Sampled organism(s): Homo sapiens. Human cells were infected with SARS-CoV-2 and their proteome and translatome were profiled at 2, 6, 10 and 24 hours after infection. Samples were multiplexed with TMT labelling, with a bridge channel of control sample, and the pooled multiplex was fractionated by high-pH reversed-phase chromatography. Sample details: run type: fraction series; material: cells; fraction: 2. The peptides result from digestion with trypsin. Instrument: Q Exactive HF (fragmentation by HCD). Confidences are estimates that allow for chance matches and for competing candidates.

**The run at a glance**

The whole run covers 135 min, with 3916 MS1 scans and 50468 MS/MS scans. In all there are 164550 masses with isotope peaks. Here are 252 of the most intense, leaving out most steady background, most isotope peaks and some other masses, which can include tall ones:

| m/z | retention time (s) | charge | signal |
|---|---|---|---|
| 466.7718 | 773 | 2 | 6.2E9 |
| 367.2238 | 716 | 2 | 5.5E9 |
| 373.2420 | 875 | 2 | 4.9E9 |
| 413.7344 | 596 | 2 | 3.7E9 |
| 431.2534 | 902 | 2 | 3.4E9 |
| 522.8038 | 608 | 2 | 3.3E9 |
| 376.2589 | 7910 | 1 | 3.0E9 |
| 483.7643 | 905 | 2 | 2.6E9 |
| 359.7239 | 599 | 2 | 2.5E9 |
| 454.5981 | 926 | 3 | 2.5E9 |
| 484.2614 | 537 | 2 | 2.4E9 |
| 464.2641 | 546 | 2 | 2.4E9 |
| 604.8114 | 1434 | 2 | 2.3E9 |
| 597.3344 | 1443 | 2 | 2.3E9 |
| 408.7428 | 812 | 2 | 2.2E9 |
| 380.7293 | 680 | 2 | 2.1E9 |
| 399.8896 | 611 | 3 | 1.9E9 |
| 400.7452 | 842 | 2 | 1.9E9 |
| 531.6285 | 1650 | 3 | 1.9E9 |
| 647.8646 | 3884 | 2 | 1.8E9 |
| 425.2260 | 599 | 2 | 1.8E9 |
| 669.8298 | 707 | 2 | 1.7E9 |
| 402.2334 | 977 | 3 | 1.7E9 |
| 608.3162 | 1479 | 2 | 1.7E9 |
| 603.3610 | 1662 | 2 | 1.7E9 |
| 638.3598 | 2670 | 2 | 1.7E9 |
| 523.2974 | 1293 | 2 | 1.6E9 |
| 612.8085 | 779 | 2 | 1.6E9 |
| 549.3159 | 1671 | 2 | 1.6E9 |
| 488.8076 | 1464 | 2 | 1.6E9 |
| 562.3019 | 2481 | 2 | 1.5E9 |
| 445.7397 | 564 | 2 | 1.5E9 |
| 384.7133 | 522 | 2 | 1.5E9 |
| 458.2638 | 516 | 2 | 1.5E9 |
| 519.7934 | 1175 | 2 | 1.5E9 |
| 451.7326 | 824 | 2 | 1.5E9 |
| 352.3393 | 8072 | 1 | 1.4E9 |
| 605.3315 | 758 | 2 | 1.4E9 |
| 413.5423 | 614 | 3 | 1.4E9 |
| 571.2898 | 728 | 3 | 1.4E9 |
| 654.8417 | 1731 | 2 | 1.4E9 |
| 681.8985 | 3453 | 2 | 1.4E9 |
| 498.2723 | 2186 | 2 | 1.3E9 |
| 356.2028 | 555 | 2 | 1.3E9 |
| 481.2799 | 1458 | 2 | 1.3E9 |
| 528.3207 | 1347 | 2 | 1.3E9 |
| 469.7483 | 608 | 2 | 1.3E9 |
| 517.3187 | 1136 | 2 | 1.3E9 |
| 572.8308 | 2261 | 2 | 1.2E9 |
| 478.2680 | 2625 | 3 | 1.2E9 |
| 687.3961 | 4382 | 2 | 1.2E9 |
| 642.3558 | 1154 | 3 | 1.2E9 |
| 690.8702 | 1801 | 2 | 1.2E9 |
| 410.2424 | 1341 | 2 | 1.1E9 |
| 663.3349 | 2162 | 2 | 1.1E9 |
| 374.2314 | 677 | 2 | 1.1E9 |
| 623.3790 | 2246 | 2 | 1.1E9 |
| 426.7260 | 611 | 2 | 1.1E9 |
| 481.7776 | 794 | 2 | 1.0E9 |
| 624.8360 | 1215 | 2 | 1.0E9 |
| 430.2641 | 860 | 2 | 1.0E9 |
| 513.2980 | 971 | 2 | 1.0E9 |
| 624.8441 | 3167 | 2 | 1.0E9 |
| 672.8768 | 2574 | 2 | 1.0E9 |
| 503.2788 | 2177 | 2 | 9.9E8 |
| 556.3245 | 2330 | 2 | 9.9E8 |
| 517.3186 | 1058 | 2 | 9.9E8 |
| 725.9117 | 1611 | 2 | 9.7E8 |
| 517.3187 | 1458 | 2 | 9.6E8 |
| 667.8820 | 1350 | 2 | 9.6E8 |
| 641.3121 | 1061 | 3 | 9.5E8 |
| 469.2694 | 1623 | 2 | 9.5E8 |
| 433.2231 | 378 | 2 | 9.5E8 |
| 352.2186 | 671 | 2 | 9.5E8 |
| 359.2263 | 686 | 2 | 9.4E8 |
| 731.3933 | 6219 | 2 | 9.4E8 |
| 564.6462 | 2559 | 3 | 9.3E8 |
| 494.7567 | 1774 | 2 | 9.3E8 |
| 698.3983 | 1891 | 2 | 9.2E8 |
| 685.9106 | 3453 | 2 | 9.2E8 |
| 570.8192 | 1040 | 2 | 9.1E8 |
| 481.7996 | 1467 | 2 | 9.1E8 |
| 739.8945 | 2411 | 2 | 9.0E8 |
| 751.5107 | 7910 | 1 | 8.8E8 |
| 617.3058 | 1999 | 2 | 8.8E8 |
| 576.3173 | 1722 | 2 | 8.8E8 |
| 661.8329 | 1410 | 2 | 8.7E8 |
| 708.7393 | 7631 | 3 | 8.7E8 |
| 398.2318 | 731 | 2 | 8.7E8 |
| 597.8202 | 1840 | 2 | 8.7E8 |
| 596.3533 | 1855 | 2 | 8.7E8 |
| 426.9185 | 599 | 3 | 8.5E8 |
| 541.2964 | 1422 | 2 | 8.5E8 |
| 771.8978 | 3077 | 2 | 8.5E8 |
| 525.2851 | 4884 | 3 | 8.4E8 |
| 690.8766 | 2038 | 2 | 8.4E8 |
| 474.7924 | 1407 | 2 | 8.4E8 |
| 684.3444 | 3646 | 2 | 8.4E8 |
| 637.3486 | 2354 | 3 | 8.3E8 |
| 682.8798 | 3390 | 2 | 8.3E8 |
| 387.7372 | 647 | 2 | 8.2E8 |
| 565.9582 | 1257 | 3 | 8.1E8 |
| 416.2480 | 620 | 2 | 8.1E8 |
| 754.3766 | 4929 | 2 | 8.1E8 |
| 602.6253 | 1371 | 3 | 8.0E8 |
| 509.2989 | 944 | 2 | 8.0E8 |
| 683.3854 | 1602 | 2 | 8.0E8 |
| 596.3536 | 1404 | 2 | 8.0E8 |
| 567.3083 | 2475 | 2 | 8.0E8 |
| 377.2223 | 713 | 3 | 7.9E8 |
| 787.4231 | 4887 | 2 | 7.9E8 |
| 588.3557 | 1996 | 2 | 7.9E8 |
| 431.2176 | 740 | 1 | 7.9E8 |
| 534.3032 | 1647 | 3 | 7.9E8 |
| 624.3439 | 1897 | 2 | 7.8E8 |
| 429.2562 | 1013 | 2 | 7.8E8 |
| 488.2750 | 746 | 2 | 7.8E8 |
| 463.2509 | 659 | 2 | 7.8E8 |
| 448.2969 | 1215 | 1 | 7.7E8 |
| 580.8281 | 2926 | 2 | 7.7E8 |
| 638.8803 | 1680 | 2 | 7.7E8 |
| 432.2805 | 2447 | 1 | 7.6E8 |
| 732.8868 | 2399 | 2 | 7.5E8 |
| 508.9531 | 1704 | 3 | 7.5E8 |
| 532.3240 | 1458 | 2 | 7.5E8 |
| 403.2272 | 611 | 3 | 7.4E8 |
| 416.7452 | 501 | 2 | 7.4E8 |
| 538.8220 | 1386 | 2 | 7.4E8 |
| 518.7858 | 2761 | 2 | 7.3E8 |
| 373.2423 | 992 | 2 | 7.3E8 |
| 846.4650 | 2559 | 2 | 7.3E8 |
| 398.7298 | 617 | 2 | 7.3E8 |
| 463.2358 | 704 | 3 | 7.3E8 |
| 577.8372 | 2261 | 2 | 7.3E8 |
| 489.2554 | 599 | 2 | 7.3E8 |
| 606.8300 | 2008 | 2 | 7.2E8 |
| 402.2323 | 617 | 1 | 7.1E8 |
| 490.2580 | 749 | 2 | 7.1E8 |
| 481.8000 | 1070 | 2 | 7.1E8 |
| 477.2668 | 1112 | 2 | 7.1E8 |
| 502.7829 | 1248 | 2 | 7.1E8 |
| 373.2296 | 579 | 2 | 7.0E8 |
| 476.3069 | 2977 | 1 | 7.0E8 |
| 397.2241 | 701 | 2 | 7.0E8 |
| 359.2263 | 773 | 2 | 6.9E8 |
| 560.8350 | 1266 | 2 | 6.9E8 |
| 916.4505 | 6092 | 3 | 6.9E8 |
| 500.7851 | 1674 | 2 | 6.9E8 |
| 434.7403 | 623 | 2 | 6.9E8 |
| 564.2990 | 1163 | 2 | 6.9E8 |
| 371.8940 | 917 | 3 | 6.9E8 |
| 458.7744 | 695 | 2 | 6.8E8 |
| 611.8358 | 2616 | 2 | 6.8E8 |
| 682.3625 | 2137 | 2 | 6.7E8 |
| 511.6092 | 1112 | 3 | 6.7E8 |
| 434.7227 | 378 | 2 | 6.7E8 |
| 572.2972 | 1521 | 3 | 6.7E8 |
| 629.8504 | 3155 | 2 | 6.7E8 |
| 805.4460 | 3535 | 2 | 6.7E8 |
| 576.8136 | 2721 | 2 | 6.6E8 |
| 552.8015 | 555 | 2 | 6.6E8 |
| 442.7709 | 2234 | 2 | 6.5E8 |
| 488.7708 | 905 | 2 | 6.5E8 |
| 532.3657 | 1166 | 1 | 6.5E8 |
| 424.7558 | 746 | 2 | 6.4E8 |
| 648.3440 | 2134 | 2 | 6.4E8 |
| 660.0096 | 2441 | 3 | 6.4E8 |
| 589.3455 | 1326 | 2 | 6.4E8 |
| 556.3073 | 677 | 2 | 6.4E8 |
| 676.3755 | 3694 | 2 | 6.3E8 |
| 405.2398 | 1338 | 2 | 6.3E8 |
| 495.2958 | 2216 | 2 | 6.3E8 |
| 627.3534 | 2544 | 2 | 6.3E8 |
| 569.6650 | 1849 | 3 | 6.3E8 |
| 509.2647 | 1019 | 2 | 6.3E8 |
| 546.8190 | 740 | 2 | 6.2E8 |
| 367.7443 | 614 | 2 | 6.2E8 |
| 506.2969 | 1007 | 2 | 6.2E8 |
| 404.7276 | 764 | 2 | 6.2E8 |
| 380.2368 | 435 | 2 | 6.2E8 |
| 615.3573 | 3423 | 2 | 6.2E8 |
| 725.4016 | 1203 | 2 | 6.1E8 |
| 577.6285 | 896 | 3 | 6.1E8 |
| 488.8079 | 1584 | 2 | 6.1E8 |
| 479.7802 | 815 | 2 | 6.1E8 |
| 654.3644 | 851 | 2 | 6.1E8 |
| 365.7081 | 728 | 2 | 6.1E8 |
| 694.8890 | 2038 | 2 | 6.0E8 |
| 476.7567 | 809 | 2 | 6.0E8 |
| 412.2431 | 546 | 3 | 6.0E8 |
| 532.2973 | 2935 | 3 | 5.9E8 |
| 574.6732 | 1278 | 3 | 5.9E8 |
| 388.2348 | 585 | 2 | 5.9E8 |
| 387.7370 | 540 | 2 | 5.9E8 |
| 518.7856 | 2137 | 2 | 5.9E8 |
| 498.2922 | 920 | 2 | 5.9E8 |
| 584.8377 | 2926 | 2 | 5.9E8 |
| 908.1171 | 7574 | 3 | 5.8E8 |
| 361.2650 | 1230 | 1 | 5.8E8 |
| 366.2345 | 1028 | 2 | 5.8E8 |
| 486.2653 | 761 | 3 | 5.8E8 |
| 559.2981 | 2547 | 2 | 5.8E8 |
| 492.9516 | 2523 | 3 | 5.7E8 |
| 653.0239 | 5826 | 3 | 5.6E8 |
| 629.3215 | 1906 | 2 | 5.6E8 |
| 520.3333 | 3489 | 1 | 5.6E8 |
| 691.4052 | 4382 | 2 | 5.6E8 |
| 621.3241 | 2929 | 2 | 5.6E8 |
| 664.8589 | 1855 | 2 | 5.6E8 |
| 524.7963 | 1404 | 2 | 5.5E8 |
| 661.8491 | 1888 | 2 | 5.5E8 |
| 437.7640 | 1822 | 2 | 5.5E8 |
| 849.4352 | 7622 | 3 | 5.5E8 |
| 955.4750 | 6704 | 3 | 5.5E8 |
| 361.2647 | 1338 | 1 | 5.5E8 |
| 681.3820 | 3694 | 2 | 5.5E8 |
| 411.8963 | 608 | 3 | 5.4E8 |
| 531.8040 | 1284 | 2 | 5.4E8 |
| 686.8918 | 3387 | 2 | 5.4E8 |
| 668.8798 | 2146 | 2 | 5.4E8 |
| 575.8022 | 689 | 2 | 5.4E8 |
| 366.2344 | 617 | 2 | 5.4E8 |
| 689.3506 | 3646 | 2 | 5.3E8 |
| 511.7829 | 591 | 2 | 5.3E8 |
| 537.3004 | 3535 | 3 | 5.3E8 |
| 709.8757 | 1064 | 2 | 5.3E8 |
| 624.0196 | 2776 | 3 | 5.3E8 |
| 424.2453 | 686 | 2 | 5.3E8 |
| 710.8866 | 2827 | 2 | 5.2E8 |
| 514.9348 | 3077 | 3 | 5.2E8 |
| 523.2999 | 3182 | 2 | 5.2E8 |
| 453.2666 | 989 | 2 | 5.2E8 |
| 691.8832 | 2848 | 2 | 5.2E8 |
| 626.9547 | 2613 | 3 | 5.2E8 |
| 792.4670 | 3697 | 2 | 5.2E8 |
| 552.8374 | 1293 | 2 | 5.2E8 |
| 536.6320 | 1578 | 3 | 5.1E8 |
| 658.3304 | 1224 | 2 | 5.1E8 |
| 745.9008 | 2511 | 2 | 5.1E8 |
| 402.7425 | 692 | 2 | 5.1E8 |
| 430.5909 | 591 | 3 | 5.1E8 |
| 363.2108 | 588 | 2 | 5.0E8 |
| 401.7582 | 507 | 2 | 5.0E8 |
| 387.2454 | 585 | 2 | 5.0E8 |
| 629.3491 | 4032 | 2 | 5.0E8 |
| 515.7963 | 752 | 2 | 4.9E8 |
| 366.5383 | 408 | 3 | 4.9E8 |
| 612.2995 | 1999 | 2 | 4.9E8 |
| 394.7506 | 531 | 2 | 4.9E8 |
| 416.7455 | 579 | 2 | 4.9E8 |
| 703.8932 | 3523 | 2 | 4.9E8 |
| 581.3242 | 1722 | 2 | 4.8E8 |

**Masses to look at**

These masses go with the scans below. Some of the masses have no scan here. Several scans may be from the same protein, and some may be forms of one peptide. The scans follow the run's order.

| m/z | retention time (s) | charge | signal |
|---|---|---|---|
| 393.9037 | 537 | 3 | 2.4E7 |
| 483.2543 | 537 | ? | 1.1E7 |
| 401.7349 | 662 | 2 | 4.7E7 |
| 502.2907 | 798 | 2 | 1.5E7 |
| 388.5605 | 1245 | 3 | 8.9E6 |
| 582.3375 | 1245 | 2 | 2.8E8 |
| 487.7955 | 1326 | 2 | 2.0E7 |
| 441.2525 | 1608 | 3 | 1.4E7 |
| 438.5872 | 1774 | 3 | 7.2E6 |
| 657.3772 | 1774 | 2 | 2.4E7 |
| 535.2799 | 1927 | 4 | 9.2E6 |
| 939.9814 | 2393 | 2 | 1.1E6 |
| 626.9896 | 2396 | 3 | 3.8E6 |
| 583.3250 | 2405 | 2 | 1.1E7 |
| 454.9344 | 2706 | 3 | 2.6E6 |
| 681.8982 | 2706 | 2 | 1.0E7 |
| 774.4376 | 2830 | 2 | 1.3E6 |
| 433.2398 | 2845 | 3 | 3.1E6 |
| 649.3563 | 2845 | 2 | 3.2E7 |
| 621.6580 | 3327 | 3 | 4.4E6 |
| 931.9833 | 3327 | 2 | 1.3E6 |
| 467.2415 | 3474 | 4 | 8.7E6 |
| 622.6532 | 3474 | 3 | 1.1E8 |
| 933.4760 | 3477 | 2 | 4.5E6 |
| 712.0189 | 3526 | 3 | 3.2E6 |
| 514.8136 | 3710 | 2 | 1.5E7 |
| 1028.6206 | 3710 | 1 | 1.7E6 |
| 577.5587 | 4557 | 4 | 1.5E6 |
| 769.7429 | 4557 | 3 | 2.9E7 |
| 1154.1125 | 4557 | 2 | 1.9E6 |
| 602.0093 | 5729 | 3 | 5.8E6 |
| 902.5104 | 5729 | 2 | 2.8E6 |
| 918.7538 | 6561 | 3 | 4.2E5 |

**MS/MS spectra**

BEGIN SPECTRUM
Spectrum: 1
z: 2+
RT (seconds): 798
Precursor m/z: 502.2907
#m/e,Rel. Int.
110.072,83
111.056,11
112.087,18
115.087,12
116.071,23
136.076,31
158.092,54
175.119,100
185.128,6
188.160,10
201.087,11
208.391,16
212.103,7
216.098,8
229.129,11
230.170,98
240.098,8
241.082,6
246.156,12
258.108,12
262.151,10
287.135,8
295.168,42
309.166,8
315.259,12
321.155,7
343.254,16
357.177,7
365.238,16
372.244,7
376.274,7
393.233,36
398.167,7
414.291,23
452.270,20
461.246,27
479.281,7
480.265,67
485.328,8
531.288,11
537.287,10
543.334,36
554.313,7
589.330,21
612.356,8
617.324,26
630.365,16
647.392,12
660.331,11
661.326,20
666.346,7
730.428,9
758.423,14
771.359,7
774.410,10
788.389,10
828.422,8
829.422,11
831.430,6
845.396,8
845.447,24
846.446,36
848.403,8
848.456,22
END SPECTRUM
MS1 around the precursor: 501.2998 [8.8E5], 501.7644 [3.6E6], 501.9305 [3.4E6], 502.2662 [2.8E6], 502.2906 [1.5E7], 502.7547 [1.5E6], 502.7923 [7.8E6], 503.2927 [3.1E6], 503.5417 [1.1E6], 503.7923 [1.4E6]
Peak annotations: 112.087 Imm-R-NH3 | 158.092 y1-NH3 | 175.119 y1 | 229.129 y2-NH3 | 230.170 intact tag | 246.156 y2 | 287.135 y5-NH3++ | 315.259 a1 | 343.254 b1 | 414.291 b2 | 461.246 y4 | 543.334 b3 | 612.356 b4-H2O | 630.365 b4 | 661.326 y6 | 730.428 a5 | 758.423 b5
Putative IDs:
1. [TMT6plex]-LAESQAR, 0.99
From: Biogenesis of lysosome-related organelles complex 1 subunit 3 (BLOC1S3, Q6QNY0)

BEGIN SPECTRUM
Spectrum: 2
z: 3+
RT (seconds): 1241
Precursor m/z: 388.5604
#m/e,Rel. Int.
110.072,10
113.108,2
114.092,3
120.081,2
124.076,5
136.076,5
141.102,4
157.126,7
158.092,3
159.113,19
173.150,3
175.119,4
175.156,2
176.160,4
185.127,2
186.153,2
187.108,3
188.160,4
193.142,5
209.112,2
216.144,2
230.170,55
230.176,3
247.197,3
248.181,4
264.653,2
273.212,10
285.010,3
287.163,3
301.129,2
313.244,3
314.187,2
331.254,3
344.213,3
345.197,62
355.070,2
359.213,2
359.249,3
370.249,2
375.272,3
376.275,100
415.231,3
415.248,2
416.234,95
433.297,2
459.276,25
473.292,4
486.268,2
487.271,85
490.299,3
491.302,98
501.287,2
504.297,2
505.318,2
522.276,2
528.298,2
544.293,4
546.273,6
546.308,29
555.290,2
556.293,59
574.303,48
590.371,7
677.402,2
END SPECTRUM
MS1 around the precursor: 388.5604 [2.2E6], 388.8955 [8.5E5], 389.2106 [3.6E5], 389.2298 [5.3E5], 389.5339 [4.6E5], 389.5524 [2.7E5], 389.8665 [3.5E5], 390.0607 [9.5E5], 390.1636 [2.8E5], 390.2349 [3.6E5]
Peak annotations: 159.113 internal SV-CO | 187.108 internal SV | 230.170 intact tag | 345.197 b1 | 359.249 y1-NH3 | 376.275 y1 | 416.234 b2 | 459.276 a3 | 473.292 y2-H2O | 487.271 b3 | 491.302 y2 | 546.308 a4 | 556.293 b4-H2O | 574.303 b4 | 590.371 y3 | 677.402 y4
Putative IDs:
1. [TMT6plex]-DAASVDK[TMT6plex], 0.99
From: Heterogeneous nuclear ribonucleoprotein D-like (HNRNPDL, O14979)

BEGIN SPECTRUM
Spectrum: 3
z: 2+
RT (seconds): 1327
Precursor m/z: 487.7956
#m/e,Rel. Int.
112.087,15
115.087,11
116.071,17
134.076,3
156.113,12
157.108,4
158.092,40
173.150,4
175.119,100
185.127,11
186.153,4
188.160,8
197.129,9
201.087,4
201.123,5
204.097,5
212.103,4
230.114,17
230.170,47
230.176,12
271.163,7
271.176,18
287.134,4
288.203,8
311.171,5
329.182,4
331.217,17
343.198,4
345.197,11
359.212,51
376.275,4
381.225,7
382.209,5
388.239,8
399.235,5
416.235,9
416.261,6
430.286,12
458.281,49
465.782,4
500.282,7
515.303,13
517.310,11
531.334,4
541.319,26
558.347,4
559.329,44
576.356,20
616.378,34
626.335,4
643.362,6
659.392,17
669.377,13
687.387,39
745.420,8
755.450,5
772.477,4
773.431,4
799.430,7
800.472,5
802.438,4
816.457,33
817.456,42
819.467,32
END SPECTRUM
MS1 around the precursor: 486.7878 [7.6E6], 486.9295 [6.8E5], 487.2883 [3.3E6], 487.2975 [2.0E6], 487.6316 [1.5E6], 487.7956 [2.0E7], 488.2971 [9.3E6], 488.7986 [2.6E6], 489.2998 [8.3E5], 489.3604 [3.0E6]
Peak annotations: 112.087 Imm-R-NH3 | 157.108 y1-H2O | 158.092 y1-NH3 | 175.119 y1 | 185.127 internal AL | 212.103 internal TGA-H2O | 230.114 internal TGA | 230.170 intact tag | 271.176 y2-NH3 | 288.203 y2 | 343.198 internal LTGA | 345.197 b1 | 399.235 y4-NH3 | 416.261 y4 | 430.286 a2 | 458.281 b2 | 500.282 y5-NH3 | 517.310 y5 | 531.334 a3 | 541.319 b3-H2O | 559.329 b3 | 659.392 a5 | 669.377 b5-H2O | 687.387 b5 | 772.477 a6 | 800.472 b6
Putative IDs:
1. [TMT6plex]-DLTGALR, 0.90
From: Spectrin beta chain, non-erythrocytic 2 (SPTBN2, O15020)

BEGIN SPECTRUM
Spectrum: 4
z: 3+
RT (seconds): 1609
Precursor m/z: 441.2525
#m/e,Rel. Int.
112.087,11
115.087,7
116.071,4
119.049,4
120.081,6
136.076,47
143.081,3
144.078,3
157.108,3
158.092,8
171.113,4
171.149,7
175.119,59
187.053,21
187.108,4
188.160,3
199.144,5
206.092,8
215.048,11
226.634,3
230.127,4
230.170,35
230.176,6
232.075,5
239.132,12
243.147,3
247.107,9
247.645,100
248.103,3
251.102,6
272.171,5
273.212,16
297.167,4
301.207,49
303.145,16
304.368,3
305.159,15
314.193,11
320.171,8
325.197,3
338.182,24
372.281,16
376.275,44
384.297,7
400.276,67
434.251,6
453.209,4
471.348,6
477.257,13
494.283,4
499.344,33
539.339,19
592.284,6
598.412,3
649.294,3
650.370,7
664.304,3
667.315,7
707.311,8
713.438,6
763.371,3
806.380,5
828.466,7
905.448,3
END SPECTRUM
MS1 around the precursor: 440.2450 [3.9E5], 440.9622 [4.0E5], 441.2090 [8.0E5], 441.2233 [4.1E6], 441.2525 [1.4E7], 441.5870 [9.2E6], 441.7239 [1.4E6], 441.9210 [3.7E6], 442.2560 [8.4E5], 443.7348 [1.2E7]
Peak annotations: 112.087 Imm-R-NH3 | 136.076 Imm-Y | 157.108 y1-H2O | 158.092 y1-NH3 | 171.149 internal VV-CO | 175.119 y1 | 199.144 internal VV | 230.170 intact tag | 239.132 y3-NH3++ | 247.645 y3++ | 273.212 a1 | 301.207 b1 | 305.159 y4++ | 314.193 y2-NH3 | 320.171 internal YR | 372.281 a2 | 400.276 b2 | 471.348 a3 | 477.257 y3-NH3 | 494.283 y3 | 499.344 b3 | 592.284 y4-NH3 | 598.412 b4 | 707.311 y5-NH3 | 713.438 b5 | 806.380 y6-NH3 | 828.466 b6 | 905.448 y7-NH3
Putative IDs:
1. [TMT6plex]-AVVVDDYRR, 0.99
From: WD repeat-containing protein 55 (WDR55, Q9H6Y2)

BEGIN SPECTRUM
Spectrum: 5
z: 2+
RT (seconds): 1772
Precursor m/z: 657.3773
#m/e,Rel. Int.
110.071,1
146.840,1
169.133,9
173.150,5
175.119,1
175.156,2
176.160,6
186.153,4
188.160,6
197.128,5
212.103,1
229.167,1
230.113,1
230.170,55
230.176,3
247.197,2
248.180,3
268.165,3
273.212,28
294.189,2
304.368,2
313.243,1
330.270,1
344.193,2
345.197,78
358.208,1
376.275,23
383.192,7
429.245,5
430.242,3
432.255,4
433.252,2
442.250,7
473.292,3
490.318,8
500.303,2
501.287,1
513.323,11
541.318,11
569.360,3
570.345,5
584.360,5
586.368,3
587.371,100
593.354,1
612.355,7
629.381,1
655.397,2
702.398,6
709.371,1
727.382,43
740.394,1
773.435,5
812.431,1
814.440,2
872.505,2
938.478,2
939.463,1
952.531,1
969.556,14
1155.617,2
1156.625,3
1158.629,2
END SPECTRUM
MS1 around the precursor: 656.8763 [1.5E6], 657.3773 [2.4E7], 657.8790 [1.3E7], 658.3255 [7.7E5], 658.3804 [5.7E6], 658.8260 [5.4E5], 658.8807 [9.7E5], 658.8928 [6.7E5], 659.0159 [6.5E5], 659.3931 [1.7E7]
Peak annotations: 169.133 internal PV-CO | 197.128 internal PV | 212.103 internal PN | 230.170 intact tag | 268.165 internal PVA | 345.197 b1 | 376.275 y1 | 383.192 internal PVAD | 442.250 b2 | 473.292 y2-NH3 | 490.318 y2 | 513.323 a3 | 541.318 b3 | 569.360 y3-H2O | 570.345 y3-NH3 | 584.360 a4 | 587.371 y3 | 612.355 b4 | 702.398 y4 | 709.371 b5-H2O | 727.382 b5 | 773.435 y5 | 872.505 y6 | 938.478 b7 | 952.531 y7-NH3 | 969.556 y7
Putative IDs:
1. [TMT6plex]-DPVADPNK[TMT6plex], 0.99
From: Nicotinamide phosphoribosyltransferase (NAMPT, P43490)

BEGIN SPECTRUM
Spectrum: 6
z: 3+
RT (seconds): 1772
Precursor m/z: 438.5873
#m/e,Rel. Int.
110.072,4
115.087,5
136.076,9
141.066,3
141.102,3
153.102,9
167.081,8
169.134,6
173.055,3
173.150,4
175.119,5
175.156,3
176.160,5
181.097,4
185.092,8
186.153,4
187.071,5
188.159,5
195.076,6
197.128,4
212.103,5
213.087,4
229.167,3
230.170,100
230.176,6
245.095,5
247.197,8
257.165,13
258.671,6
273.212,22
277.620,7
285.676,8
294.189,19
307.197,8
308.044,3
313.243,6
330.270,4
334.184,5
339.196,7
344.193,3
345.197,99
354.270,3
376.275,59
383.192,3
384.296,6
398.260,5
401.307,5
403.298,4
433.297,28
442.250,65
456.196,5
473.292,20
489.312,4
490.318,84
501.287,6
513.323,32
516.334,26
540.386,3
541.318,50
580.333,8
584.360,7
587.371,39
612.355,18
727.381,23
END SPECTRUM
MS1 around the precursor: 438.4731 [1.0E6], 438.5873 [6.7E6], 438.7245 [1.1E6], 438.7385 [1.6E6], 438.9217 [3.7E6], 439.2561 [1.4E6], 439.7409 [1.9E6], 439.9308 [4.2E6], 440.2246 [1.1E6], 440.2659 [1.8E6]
The same neutral mass as scan 5, in a different charge state and at about the same time. Recurring here: that scan's b1, b2, b3, b4, b5, y1, y2 and y3.
Peak annotations: 169.134 internal PV-CO | 185.092 internal DP-CO | 187.071 internal AD | 197.128 internal PV | 212.103 internal PN | 213.087 internal DP | 230.170 intact tag | 285.676 y3-NH3++ | 294.189 y3++ | 345.197 b1 | 376.275 y1 | 383.192 internal PVAD | 442.250 b2 | 473.292 y2-NH3 | 490.318 y2 | 513.323 a3 | 541.318 b3 | 584.360 a4 | 587.371 y3 | 612.355 b4 | 727.381 b5
Putative IDs:
1. [TMT6plex]-DPVADPNK[TMT6plex], 0.99
From: Nicotinamide phosphoribosyltransferase (NAMPT, P43490)

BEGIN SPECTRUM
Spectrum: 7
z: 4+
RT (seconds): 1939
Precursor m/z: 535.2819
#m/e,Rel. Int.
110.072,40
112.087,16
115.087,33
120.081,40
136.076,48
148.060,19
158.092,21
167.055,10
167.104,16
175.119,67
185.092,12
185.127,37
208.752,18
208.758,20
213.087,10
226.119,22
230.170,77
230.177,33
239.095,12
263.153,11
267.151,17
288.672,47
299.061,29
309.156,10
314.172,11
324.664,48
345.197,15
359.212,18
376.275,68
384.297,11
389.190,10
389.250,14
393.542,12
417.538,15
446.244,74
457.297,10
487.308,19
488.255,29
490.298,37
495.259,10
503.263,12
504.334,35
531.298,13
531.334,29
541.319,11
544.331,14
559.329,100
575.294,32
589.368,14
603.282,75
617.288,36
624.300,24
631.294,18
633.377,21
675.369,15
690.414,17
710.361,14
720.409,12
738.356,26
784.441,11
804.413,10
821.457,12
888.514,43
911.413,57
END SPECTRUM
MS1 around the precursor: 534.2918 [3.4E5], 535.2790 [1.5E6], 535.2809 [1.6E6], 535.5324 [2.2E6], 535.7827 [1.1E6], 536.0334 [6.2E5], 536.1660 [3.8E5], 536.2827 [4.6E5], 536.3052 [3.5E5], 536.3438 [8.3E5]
Peak annotations: 112.087 Imm-R-NH3 | 136.076 Imm-Y | 158.092 y1-NH3 | 175.119 y1 | 230.170 intact tag | 359.212 b1 | 389.250 y3 | 417.538 b8+++ | 488.255 b2 | 490.298 y4 | 589.368 y5 | 603.282 b3 | 617.288 b8-NH3++ | 690.414 y6 | 888.514 y8
Putative IDs:
1. [TMT6plex]-EEDGRYRDPTTVTTLR, 0.99
From: Serine/threonine-protein phosphatase 2A 55 kDa regulatory subunit B alpha isoform (PPP2R2A, P63151)

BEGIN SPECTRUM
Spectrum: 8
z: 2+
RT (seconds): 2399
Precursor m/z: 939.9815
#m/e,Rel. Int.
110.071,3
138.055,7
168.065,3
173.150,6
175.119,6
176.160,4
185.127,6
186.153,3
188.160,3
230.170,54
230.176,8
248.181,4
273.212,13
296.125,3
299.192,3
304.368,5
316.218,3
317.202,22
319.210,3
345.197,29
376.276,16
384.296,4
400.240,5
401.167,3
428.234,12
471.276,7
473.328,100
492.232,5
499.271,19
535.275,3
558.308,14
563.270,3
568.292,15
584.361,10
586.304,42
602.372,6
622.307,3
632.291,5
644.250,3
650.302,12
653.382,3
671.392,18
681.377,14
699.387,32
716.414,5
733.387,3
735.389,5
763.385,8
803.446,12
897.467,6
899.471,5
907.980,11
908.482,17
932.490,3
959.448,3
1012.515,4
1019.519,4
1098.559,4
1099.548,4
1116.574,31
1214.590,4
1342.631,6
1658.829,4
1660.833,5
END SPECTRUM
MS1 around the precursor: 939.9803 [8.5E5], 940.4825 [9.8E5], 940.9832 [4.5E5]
Peak annotations: 230.170 intact tag | 317.202 a1 | 345.197 b1 | 376.276 y1 | 401.167 internal PSES | 428.234 b2-CH4SO | 473.328 y2 | 492.232 b2 | 499.271 b3-CH4SO | 535.275 a3 | 563.270 b3 | 584.361 y3-H2O | 586.304 b4-CH4SO | 602.372 y3 | 622.307 a4 | 632.291 b4-H2O | 644.250 internal PSESNE | 650.302 b4 | 699.387 y4-NH3 | 716.414 y4 | 735.389 a5 | 763.385 b5 | 803.446 y5 | 907.980 p-CH4SO++ | 908.482 p-CH4SO++ isotope | 932.490 y6 | 1012.515 b8-CH4SO | 1019.519 y7 | 1098.559 y8-H2O | 1099.548 y8-NH3 | 1116.574 y8 | 1342.631 b11-CH4SO
Putative IDs:
1. [TMT6plex]-DM[Oxidation]ASLPSESNEPK[TMT6plex], 0.99
From: SEC23-interacting protein (SEC23IP, Q9Y6Y8)

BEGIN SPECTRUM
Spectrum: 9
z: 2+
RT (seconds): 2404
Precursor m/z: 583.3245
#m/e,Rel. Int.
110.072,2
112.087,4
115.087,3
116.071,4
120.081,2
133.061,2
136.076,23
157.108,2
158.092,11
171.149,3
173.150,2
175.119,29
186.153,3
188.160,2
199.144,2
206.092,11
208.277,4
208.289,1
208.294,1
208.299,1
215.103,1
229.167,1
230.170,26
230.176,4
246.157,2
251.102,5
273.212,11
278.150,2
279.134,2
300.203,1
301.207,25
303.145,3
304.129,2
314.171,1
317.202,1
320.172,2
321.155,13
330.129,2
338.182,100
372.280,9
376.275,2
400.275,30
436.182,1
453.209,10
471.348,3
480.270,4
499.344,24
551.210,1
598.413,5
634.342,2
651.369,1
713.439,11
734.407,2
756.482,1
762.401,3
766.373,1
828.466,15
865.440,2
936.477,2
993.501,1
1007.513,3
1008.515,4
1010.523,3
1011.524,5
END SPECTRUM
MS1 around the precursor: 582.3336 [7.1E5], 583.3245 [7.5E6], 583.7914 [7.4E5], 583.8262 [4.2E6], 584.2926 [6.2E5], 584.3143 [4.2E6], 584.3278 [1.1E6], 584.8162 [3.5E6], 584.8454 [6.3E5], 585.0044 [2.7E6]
Against scan 4, this peptide measures about 156.10 Da lighter. The peaks in common include that scan's b1, b2, b3, b4, b5, b6 and y1. Moved by the same mass: that scan's y3 to 338.182 (y2 here).
Peak annotations: 112.087 Imm-R-NH3 | 136.076 Imm-Y | 157.108 y1-H2O | 158.092 y1-NH3 | 171.149 internal VV-CO | 175.119 y1 | 199.144 internal VV | 215.103 internal VD | 230.170 intact tag | 273.212 a1 | 301.207 b1 | 314.171 internal VVD | 320.172 y2-H2O | 321.155 y2-NH3 | 330.129 internal VDD | 338.182 y2 | 372.280 a2 | 400.275 b2 | 436.182 y3-NH3 | 453.209 y3 | 471.348 a3 | 499.344 b3 | 551.210 y4-NH3 | 598.413 b4 | 713.439 b5 | 766.373 y6 | 828.466 b6 | 865.440 y7
Putative IDs:
1. [TMT6plex]-AVVVDDYR, 0.99
From: WD repeat-containing protein 55 (WDR55, Q9H6Y2)

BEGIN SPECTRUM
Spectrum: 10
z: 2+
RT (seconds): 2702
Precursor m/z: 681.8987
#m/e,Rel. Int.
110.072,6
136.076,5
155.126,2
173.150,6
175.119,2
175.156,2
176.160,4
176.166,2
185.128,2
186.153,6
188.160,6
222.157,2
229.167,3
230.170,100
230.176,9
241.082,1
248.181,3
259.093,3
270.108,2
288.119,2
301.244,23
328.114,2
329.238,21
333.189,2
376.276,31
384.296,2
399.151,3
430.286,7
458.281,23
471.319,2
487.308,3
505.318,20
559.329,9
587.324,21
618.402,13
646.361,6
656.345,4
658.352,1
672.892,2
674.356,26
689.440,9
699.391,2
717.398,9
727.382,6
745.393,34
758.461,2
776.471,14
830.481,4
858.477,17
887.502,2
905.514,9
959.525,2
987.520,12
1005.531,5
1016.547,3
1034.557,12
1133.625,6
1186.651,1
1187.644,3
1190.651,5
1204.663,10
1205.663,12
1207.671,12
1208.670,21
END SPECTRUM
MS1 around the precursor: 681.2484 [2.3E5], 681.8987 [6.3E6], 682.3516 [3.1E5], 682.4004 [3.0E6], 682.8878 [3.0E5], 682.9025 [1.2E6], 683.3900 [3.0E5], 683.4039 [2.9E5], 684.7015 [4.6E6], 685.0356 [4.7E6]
Peak annotations: 185.128 internal AI | 230.170 intact tag | 241.082 internal EE-H2O | 259.093 internal EE | 270.108 internal ESA-H2O | 288.119 internal ESA | 301.244 a1 | 329.238 b1 | 376.276 y1 | 430.286 a2 | 458.281 b2 | 487.308 y2-H2O | 505.318 y2 | 559.329 a3 | 587.324 b3 | 618.402 y3 | 646.361 a4 | 656.345 b4-H2O | 672.892 p-H2O++ | 674.356 b4 | 689.440 y4 | 717.398 a5 | 727.382 b5-H2O | 745.393 b5 | 758.461 y5-H2O | 776.471 y5 | 830.481 a6 | 858.477 b6 | 887.502 y6-H2O | 905.514 y6 | 959.525 a7 | 987.520 b7 | 1016.547 y7-H2O | 1034.557 y7
Putative IDs:
1. [TMT6plex]-VEESAIEK[TMT6plex], 0.99
From: RNA-binding protein 34 (RBM34, P42696)

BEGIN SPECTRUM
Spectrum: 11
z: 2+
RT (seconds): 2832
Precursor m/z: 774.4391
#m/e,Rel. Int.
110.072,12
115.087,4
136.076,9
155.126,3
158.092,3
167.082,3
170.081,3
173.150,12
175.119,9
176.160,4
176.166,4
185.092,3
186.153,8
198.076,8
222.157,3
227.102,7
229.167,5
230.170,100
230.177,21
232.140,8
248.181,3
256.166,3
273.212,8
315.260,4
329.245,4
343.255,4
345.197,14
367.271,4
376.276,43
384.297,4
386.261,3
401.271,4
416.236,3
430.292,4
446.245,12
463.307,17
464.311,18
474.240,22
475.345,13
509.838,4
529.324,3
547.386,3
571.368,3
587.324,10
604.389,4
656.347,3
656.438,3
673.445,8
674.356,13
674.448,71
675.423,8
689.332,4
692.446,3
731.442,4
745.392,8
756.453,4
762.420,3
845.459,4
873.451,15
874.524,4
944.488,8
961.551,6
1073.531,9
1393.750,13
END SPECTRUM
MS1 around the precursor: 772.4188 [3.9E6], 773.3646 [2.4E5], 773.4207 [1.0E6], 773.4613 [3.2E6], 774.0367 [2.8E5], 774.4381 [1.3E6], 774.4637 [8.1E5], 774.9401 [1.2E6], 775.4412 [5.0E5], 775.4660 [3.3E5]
Peak annotations: 230.170 intact tag | 345.197 b1 | 376.276 y1 | 446.245 a2 | 474.240 b2 | 475.345 y2 | 587.324 b3 | 604.389 y3 | 656.347 b4-H2O | 674.356 b4 | 675.423 y4 | 745.392 b5 | 845.459 a6 | 873.451 b6 | 874.524 y6 | 944.488 b7 | 961.551 y7 | 1073.531 b8
Putative IDs:
1. [TMT6plex]-DELSAQAEVK[TMT6plex], 0.99
From: Spectrin beta chain, non-erythrocytic 2 (SPTBN2, O15020)

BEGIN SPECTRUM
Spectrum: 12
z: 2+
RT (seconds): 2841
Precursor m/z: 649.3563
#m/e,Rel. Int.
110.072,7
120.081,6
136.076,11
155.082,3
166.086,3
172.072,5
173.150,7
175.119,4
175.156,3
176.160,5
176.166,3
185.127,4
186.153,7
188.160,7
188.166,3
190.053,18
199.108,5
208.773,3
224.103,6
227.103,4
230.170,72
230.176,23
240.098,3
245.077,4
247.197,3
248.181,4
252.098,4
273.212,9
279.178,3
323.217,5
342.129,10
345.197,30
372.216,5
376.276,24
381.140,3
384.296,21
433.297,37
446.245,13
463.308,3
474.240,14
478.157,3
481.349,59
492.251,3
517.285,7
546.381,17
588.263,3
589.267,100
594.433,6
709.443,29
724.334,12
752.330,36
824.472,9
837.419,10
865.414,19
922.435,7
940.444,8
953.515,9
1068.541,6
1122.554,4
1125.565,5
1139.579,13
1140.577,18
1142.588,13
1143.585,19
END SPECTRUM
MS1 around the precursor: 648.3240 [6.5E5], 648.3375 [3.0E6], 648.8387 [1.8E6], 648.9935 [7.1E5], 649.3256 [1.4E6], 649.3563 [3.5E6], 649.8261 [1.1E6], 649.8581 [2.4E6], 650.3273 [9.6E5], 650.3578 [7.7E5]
Peak annotations: 136.076 Imm-Y | 230.170 intact tag | 245.077 internal ED | 345.197 b1 | 376.276 y1 | 433.297 y2 | 446.245 a2 | 474.240 b2 | 546.381 y3 | 589.267 b3 | 709.443 y4 | 724.334 a4 | 752.330 b4 | 824.472 y5 | 837.419 a5 | 865.414 b5 | 922.435 b6 | 953.515 y6
Putative IDs:
1. [TMT6plex]-DEDYLGK[TMT6plex], 0.99
From: SEC23-interacting protein (SEC23IP, Q9Y6Y8)

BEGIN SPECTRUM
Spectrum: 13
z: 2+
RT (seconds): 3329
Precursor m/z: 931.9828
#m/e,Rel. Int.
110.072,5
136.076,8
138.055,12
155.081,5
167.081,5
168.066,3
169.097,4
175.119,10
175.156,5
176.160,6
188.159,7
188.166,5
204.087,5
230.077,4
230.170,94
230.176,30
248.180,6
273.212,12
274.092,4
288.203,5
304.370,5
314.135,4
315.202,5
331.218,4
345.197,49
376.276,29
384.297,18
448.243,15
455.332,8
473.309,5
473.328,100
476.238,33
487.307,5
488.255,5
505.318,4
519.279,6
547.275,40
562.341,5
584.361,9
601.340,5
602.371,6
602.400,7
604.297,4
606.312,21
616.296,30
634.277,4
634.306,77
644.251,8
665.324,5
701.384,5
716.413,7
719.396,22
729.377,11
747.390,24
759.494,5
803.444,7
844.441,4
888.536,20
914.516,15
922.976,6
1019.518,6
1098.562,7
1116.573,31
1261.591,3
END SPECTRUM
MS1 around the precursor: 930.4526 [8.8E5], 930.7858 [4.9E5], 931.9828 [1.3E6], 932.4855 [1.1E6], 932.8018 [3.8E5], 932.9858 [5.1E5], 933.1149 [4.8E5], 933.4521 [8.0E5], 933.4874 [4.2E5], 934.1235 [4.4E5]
Compared with scan 8, the neutral mass is about 16.00 Da lighter. The peaks in common include scan 8's b1, y1, y2, y3, y4, y5, y7 and y8. Shifted by that mass: that scan's b2 to 476.238, b3 to 547.275, b4 to 634.306, b5 to 747.390.
Peak annotations: 230.170 intact tag | 314.135 internal PSE | 345.197 b1 | 376.276 y1 | 448.243 a2 | 473.328 y2 | 476.238 b2 | 519.279 a3 | 547.275 b3 | 584.361 y3-H2O | 602.371 y3 | 606.312 a4 | 616.296 b4-H2O | 634.306 b4 | 644.251 internal PSESNE | 716.413 y4 | 719.396 a5 | 729.377 b5-H2O | 747.390 b5 | 803.444 y5 | 844.441 b6 | 922.976 p-H2O++ | 1019.518 y7 | 1098.562 y8-H2O | 1116.573 y8 | 1261.591 b10
Putative IDs:
1. [TMT6plex]-DMASLPSESNEPK[TMT6plex], 0.99
From: SEC23-interacting protein (SEC23IP, Q9Y6Y8)

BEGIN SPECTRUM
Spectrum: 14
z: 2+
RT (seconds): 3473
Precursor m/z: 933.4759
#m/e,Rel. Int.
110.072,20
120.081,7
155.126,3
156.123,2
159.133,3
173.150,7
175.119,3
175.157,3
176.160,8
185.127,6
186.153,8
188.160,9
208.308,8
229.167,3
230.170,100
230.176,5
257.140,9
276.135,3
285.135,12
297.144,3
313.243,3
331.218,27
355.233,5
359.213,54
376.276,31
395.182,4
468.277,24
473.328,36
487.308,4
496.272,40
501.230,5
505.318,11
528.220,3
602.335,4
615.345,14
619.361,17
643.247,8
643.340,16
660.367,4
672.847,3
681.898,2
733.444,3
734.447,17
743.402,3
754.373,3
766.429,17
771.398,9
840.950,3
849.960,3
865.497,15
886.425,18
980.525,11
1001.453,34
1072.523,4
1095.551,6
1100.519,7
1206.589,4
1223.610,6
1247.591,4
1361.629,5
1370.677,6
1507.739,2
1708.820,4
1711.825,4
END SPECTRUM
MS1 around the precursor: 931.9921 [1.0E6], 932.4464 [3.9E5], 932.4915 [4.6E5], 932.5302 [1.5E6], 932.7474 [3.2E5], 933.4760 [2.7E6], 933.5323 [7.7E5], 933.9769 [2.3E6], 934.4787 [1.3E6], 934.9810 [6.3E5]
Peak annotations: 110.072 Imm-H | 120.081 Imm-F | 230.170 intact tag | 257.140 internal HF-CO | 276.135 internal FQ | 285.135 internal HF | 331.218 a1 | 359.213 b1 | 376.276 y1 | 468.277 a2 | 487.308 y2-H2O | 496.272 b2 | 501.230 b6++ | 505.318 y2 | 528.220 internal HFQD | 602.335 y3-NH3 | 615.345 a3 | 619.361 y3 | 643.340 b3 | 743.402 a4 | 754.373 y10++ | 766.429 y4 | 771.398 b4 | 865.497 y5 | 886.425 b5 | 980.525 y6 | 1001.453 b6 | 1072.523 a7 | 1095.551 y7 | 1100.519 b7 | 1206.589 y8-NH3 | 1223.610 y8 | 1247.591 b8 | 1361.629 b9 | 1370.677 y9 | 1507.739 y10
Putative IDs:
1. [TMT6plex]-EHFQDDVFNEK[TMT6plex], 0.99
From: Nicotinamide phosphoribosyltransferase (NAMPT, P43490)

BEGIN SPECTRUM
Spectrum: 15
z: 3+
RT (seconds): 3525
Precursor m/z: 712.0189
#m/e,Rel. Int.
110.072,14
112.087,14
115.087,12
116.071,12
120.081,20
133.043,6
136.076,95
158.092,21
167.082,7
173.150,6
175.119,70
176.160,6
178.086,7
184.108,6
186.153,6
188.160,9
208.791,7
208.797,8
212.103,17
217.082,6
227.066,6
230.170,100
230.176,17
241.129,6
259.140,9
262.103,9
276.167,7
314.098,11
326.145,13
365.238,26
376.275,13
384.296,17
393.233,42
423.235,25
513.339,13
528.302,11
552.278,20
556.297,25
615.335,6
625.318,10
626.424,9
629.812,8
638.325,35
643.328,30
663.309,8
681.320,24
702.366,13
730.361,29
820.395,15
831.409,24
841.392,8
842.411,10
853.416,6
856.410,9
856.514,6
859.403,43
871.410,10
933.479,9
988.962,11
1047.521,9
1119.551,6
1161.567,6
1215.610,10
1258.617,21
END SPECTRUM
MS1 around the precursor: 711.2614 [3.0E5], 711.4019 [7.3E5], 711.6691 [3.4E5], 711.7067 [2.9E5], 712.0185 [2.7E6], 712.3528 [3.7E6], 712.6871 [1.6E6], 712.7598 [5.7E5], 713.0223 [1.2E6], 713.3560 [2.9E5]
Peak annotations: 112.087 Imm-R-NH3 | 120.081 Imm-F | 136.076 Imm-Y | 158.092 y1-NH3 | 175.119 y1 | 184.108 internal PN-CO | 212.103 internal PN | 217.082 internal SE | 230.170 intact tag | 259.140 y2-NH3 | 276.167 y2 | 326.145 internal PNN | 365.238 a1 | 393.233 b1 | 423.235 y3 | 528.302 a2 | 552.278 y4 | 556.297 b2 | 615.335 a3 | 625.318 b3-H2O | 629.812 y10-NH3++ | 638.325 y10++ | 643.328 b3 | 663.309 y5-H2O | 681.320 y5 | 702.366 a4 | 730.361 b4 | 820.395 y6-NH3 | 831.409 a5 | 841.392 b5-H2O | 856.410 b12++ | 859.403 b5 | 871.410 y14++ | 933.479 y7-NH3 | 1047.521 y8-NH3 | 1161.567 y9-NH3 | 1258.617 y10-NH3
Putative IDs:
1. [TMT6plex]-YYSSEPNNLREEFTR, 0.99
From: Band 4.1-like protein 4B (EPB41L4B, Q9H329)

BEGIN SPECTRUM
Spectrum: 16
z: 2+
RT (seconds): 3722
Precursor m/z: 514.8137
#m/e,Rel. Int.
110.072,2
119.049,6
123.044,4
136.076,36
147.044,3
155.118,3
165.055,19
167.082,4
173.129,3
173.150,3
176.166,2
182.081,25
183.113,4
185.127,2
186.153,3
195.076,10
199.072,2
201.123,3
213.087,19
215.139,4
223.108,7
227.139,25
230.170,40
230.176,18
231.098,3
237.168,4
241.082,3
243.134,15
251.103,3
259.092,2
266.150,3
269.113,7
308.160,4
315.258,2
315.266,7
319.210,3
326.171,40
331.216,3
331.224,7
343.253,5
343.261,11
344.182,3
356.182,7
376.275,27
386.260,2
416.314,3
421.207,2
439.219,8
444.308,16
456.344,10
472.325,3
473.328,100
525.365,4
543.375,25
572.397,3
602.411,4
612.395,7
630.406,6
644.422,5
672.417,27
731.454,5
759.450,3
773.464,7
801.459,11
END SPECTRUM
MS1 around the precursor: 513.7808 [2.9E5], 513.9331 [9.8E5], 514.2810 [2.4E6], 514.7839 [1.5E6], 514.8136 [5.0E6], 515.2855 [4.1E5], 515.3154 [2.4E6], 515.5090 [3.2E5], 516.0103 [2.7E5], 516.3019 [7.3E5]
Peak annotations: 227.139 b2 | 230.170 intact tag | 326.171 internal LET-H2O | 344.182 internal LET | 356.182 b3 | 376.275 y1 | 439.219 b4-H2O | 473.328 y2 | 572.397 y3
Putative IDs:
1. [Acetyl]-ALETVPK[TMT6plex], 0.99
From: Transcription elongation factor SPT4 (SUPT4H1, P63272)

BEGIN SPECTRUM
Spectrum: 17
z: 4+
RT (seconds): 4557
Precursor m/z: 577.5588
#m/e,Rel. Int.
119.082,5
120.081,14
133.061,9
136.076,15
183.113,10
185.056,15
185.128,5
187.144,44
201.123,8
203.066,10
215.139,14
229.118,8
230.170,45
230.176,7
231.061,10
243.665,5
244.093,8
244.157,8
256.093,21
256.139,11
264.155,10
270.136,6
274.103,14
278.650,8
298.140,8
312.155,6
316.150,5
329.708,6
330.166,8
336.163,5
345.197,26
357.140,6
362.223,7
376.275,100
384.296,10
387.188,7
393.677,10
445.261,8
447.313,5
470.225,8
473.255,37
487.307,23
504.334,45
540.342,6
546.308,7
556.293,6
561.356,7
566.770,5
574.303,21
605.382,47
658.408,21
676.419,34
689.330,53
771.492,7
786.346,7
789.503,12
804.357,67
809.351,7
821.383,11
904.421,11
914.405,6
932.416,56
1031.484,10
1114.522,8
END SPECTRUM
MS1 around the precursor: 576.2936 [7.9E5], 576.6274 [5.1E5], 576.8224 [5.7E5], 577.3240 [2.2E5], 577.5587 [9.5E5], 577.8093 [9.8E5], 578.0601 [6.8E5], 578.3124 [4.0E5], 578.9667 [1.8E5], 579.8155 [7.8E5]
Peak annotations: 183.113 internal VT-H2O | 185.056 internal DS-H2O | 185.128 internal AL | 187.144 internal TI-CO | 201.123 internal VT | 203.066 internal DS | 215.139 internal TI | 229.118 internal ID | 230.170 intact tag | 231.061 internal DD | 244.093 internal DQ | 244.157 y2-NH3++ | 256.093 internal DSA-H2O | 274.103 internal DSA | 298.140 internal IDS-H2O | 312.155 internal TID-H2O | 316.150 internal IDS | 329.708 y4-H2O++ | 330.166 internal TID | 345.197 b1 | 376.275 y1 | 387.188 internal IDSA | 445.261 a2 | 473.255 b2 | 487.307 y2-NH3 | 504.334 y2 | 546.308 a3 | 556.293 b3-H2O | 574.303 b3 | 605.382 y3 | 658.408 y4-H2O | 676.419 y4 | 689.330 b4 | 771.492 y5-H2O | 786.346 b5-H2O | 789.503 y5 | 804.357 b5 | 904.421 a6 | 914.405 b6-H2O | 932.416 b6 | 1031.484 b7 | 1114.522 b8-H2O
Putative IDs:
1. [TMT6plex]-DQTDDQVTIDSALATQK[TMT6plex], 0.99
From: Isocitrate dehydrogenase [NADP], mitochondrial (IDH2, P48735)

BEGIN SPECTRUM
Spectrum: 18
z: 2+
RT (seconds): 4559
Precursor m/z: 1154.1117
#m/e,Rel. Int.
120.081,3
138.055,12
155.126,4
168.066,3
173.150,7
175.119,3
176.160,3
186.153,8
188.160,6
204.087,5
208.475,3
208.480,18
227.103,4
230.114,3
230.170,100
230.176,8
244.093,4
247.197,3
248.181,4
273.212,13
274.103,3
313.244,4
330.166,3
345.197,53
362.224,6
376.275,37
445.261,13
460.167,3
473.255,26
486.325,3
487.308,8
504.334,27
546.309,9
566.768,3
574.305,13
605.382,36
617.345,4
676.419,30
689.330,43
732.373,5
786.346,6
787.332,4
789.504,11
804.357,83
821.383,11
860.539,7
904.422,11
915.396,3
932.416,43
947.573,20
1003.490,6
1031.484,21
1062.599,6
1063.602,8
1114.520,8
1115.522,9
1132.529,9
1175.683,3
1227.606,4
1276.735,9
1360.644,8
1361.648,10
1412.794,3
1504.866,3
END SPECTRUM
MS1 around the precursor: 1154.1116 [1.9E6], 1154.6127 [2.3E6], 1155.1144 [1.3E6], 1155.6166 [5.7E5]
Same neutral mass as scan 17, in a different charge state and at about the same time. Shared peaks include scan 17's b5, b6, b7, y1, y2, y3, y4 and y5.
Peak annotations: 230.114 internal QT | 230.170 intact tag | 244.093 internal DQ | 274.103 internal DSA | 330.166 internal TID | 345.197 b1 | 376.275 y1 | 445.261 a2 | 460.167 internal QTDD | 473.255 b2 | 486.325 y2-H2O | 487.308 y2-NH3 | 504.334 y2 | 546.309 a3 | 574.305 b3 | 605.382 y3 | 676.419 y4 | 689.330 b4 | 786.346 b5-H2O | 787.332 b5-NH3 | 789.504 y5 | 804.357 b5 | 860.539 y6 | 904.422 a6 | 915.396 b6-NH3 | 932.416 b6 | 947.573 y7 | 1003.490 a7 | 1031.484 b7 | 1062.599 y8 | 1063.602 y8 isotope | 1114.520 b8-H2O | 1115.522 b8-H2O isotope | 1132.529 b8 | 1175.683 y9 | 1227.606 b9-H2O | 1276.735 y10 | 1360.644 b10 | 1361.648 b10 isotope
Putative IDs:
1. [TMT6plex]-DQTDDQVTIDSALATQK[TMT6plex], 0.99
From: Isocitrate dehydrogenase [NADP], mitochondrial (IDH2, P48735)

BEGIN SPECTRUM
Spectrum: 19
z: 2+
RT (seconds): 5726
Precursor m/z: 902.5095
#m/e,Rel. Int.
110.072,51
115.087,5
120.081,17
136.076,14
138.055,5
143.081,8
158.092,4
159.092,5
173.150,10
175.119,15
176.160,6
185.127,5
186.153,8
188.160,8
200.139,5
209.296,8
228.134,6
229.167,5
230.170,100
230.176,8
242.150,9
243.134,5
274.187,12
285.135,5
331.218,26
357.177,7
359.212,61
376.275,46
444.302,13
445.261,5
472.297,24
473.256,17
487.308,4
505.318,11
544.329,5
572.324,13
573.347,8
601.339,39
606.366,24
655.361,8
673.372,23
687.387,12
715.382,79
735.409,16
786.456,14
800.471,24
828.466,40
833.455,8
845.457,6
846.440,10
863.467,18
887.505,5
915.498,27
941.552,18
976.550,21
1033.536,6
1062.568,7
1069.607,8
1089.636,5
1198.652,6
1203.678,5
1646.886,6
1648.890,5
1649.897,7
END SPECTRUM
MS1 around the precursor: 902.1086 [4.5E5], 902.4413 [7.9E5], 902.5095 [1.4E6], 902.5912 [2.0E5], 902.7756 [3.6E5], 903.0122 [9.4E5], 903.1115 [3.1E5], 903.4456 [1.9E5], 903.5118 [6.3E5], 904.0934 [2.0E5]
Peak annotations: 200.139 internal NI-CO | 228.134 internal NI | 230.170 intact tag | 242.150 internal IQ | 243.134 internal LE | 331.218 a1 | 357.177 internal LEN | 359.212 b1 | 376.275 y1 | 444.302 a2 | 472.297 b2 | 487.308 y2-H2O | 505.318 y2 | 573.347 a3 | 601.339 b3 | 606.366 y3 | 687.387 a4 | 715.382 b4 | 735.409 y4 | 800.471 a5 | 828.466 b5 | 845.457 y5-H2O | 846.440 y5-NH3 | 863.467 y5 | 941.552 b6 | 976.550 y6 | 1069.607 b7 | 1089.636 y7 | 1198.652 b8 | 1203.678 y8
Putative IDs:
1. [TMT6plex]-ELENIIQETEK[TMT6plex], 0.99
From: Protein OS-9 (OS9, Q13438)
Another precursor seems to contribute: [TMT6plex]-NEVTLEFHQNDDAEVSLMEVR, charge 3, m/z 902.11; its peaks: 175.119 y1 | 274.187 y2 | 473.256 b2 | 572.324 b3 | 673.372 b4 | 786.456 b5 | 833.455 y7 | 915.498 b6 | 1033.536 y9 | 1062.568 b7

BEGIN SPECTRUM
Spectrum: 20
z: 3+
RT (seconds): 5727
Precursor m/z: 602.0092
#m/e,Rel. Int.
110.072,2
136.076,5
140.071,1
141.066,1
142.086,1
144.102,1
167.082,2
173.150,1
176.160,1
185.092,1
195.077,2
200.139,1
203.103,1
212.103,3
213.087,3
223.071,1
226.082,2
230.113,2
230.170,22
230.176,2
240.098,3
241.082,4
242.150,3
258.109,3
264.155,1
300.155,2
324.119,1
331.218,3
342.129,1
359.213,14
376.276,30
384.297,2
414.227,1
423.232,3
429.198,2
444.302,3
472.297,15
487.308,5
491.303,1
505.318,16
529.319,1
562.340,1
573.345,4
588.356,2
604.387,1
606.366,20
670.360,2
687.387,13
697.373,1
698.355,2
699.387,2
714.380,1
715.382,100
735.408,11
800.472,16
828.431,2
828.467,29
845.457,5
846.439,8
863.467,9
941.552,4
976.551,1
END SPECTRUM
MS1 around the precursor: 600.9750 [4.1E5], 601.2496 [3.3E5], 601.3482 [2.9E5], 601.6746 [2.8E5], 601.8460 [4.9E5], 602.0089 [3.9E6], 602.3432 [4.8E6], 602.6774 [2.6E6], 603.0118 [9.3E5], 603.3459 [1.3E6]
Same neutral mass as scan 19, at another charge and at about the same time. Recurring here: that scan's b5, b6, y1, y2, y3, y4, y5 and y6.
Peak annotations: 230.113 internal QE-CO | 230.170 intact tag | 240.098 internal QE-H2O | 242.150 internal IQ | 258.109 internal QE | 331.218 a1 | 359.213 b1 | 376.276 y1 | 423.232 y5-H2O++ | 444.302 a2 | 472.297 b2 | 487.308 y2-H2O | 505.318 y2 | 573.345 a3 | 588.356 y3-H2O | 606.366 y3 | 687.387 a4 | 697.373 b4-H2O | 698.355 b4-NH3 | 715.382 b4 | 735.408 y4 | 800.472 a5 | 828.467 b5 | 845.457 y5-H2O | 846.439 y5-NH3 | 863.467 y5 | 941.552 b6 | 976.551 y6
Putative IDs:
1. [TMT6plex]-ELENIIQETEK[TMT6plex], 0.99
From: Protein OS-9 (OS9, Q13438)

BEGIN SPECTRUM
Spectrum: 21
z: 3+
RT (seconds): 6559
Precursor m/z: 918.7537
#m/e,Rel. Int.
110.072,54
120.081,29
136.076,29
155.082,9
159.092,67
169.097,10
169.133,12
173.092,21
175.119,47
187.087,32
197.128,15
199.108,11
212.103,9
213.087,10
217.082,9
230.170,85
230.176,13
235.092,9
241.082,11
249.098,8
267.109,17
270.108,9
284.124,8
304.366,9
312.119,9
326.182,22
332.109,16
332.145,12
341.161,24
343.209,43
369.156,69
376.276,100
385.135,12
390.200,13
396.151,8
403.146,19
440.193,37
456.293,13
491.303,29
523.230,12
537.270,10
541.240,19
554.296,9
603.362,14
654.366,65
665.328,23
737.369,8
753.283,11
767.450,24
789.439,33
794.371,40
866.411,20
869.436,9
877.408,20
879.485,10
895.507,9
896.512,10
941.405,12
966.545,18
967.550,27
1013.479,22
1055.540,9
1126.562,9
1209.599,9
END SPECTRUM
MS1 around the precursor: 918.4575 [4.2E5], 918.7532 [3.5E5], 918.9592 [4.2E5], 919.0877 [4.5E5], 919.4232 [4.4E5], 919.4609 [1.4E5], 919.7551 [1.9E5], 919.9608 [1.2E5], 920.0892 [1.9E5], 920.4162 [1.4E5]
Peak annotations: 110.072 Imm-H | 120.081 Imm-F | 159.092 Imm-W | 175.119 y1 | 230.170 intact tag | 326.182 y3-NH3 | 343.209 y3 | 390.200 b1 | 396.151 internal EEH | 456.293 y4 | 537.270 b2 | 603.362 y5 | 665.328 b3 | 789.439 y6 | 794.371 b4 | 877.408 b5-CH4SO | 941.405 b5 | 1055.540 y8
Putative IDs:
1. [TMT6plex]-C[Carbamidomethyl]FQEM[Oxidation]LEEEEEHEWFIPAR, 0.99
From: Polyadenylate-binding protein-interacting protein 2 (PAIP2, Q9BPZ3)

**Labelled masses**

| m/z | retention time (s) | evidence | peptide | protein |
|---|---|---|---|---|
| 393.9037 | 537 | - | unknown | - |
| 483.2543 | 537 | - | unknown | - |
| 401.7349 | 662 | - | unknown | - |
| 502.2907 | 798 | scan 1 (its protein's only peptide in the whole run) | [TMT6plex]-LAESQAR | BLOC1S3 (rests on one peptide) |
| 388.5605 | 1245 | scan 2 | [TMT6plex]-DAASVDK[TMT6plex] | HNRNPDL |
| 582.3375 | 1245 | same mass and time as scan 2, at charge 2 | [TMT6plex]-DAASVDK[TMT6plex] | HNRNPDL |
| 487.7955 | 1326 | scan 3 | [TMT6plex]-DLTGALR | SPTBN2 |
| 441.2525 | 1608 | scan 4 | [TMT6plex]-AVVVDDYRR | WDR55 |
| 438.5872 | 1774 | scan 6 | [TMT6plex]-DPVADPNK[TMT6plex] | NAMPT |
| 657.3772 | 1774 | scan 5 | [TMT6plex]-DPVADPNK[TMT6plex] | NAMPT |
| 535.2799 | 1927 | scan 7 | [TMT6plex]-EEDGRYRDPTTVTTLR | PPP2R2A |
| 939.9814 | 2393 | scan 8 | [TMT6plex]-DM[Oxidation]ASLPSESNEPK[TMT6plex] | SEC23IP |
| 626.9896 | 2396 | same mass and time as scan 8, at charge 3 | [TMT6plex]-DM[Oxidation]ASLPSESNEPK[TMT6plex] | SEC23IP |
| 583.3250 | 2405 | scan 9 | [TMT6plex]-AVVVDDYR | WDR55 |
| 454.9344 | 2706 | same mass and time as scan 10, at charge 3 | [TMT6plex]-VEESAIEK[TMT6plex] | RBM34 |
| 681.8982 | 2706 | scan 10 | [TMT6plex]-VEESAIEK[TMT6plex] | RBM34 |
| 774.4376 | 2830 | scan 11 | [TMT6plex]-DELSAQAEVK[TMT6plex] | SPTBN2 |
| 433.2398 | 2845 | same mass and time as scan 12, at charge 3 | [TMT6plex]-DEDYLGK[TMT6plex] | SEC23IP |
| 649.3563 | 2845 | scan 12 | [TMT6plex]-DEDYLGK[TMT6plex] | SEC23IP |
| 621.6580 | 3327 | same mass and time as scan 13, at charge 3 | [TMT6plex]-DMASLPSESNEPK[TMT6plex] | SEC23IP |
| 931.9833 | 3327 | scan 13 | [TMT6plex]-DMASLPSESNEPK[TMT6plex] | SEC23IP |
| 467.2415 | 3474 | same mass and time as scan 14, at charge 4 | [TMT6plex]-EHFQDDVFNEK[TMT6plex] | NAMPT |
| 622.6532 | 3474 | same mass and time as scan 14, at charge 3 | [TMT6plex]-EHFQDDVFNEK[TMT6plex] | NAMPT |
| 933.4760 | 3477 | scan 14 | [TMT6plex]-EHFQDDVFNEK[TMT6plex] | NAMPT |
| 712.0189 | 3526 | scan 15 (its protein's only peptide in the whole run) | [TMT6plex]-YYSSEPNNLREEFTR | EPB41L4B (rests on one peptide) |
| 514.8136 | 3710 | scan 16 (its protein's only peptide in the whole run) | [Acetyl]-ALETVPK[TMT6plex] | SUPT4H1 (rests on one peptide) |
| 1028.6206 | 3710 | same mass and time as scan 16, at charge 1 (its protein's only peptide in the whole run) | [Acetyl]-ALETVPK[TMT6plex] | SUPT4H1 (rests on one peptide) |
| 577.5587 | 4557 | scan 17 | [TMT6plex]-DQTDDQVTIDSALATQK[TMT6plex] | IDH2 |
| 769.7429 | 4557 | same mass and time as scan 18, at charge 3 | [TMT6plex]-DQTDDQVTIDSALATQK[TMT6plex] | IDH2 |
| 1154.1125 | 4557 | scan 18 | [TMT6plex]-DQTDDQVTIDSALATQK[TMT6plex] | IDH2 |
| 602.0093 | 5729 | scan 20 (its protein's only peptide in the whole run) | [TMT6plex]-ELENIIQETEK[TMT6plex] | OS9 (rests on one peptide) |
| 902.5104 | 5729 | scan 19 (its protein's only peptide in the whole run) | [TMT6plex]-ELENIIQETEK[TMT6plex] | OS9 (rests on one peptide) |
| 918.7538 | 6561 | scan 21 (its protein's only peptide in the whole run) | [TMT6plex]-C[Carbamidomethyl]FQEM[Oxidation]LEEEEEHEWFIPAR | PAIP2 (rests on one peptide) |

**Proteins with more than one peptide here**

- Scans 3 and 11: 2 peptides of Spectrin beta chain, non-erythrocytic 2 (SPTBN2, O15020). These scans cover residues 672-678 and 1619-1628 of its 2390 residues.
- Scans 4 and 9: 2 peptides of WD repeat-containing protein 55 (WDR55, Q9H6Y2). These scans cover residues 329-337 of its 383 residues.
- Scans 5, 6 and 14: 2 peptides of Nicotinamide phosphoribosyltransferase (NAMPT, P43490). These scans cover residues 89-99 and 416-423 of its 491 residues.
- Scans 8, 12 and 13: 2 peptides of SEC23-interacting protein (SEC23IP, Q9Y6Y8). These scans cover residues 734-746 and 932-938 of its 1000 residues.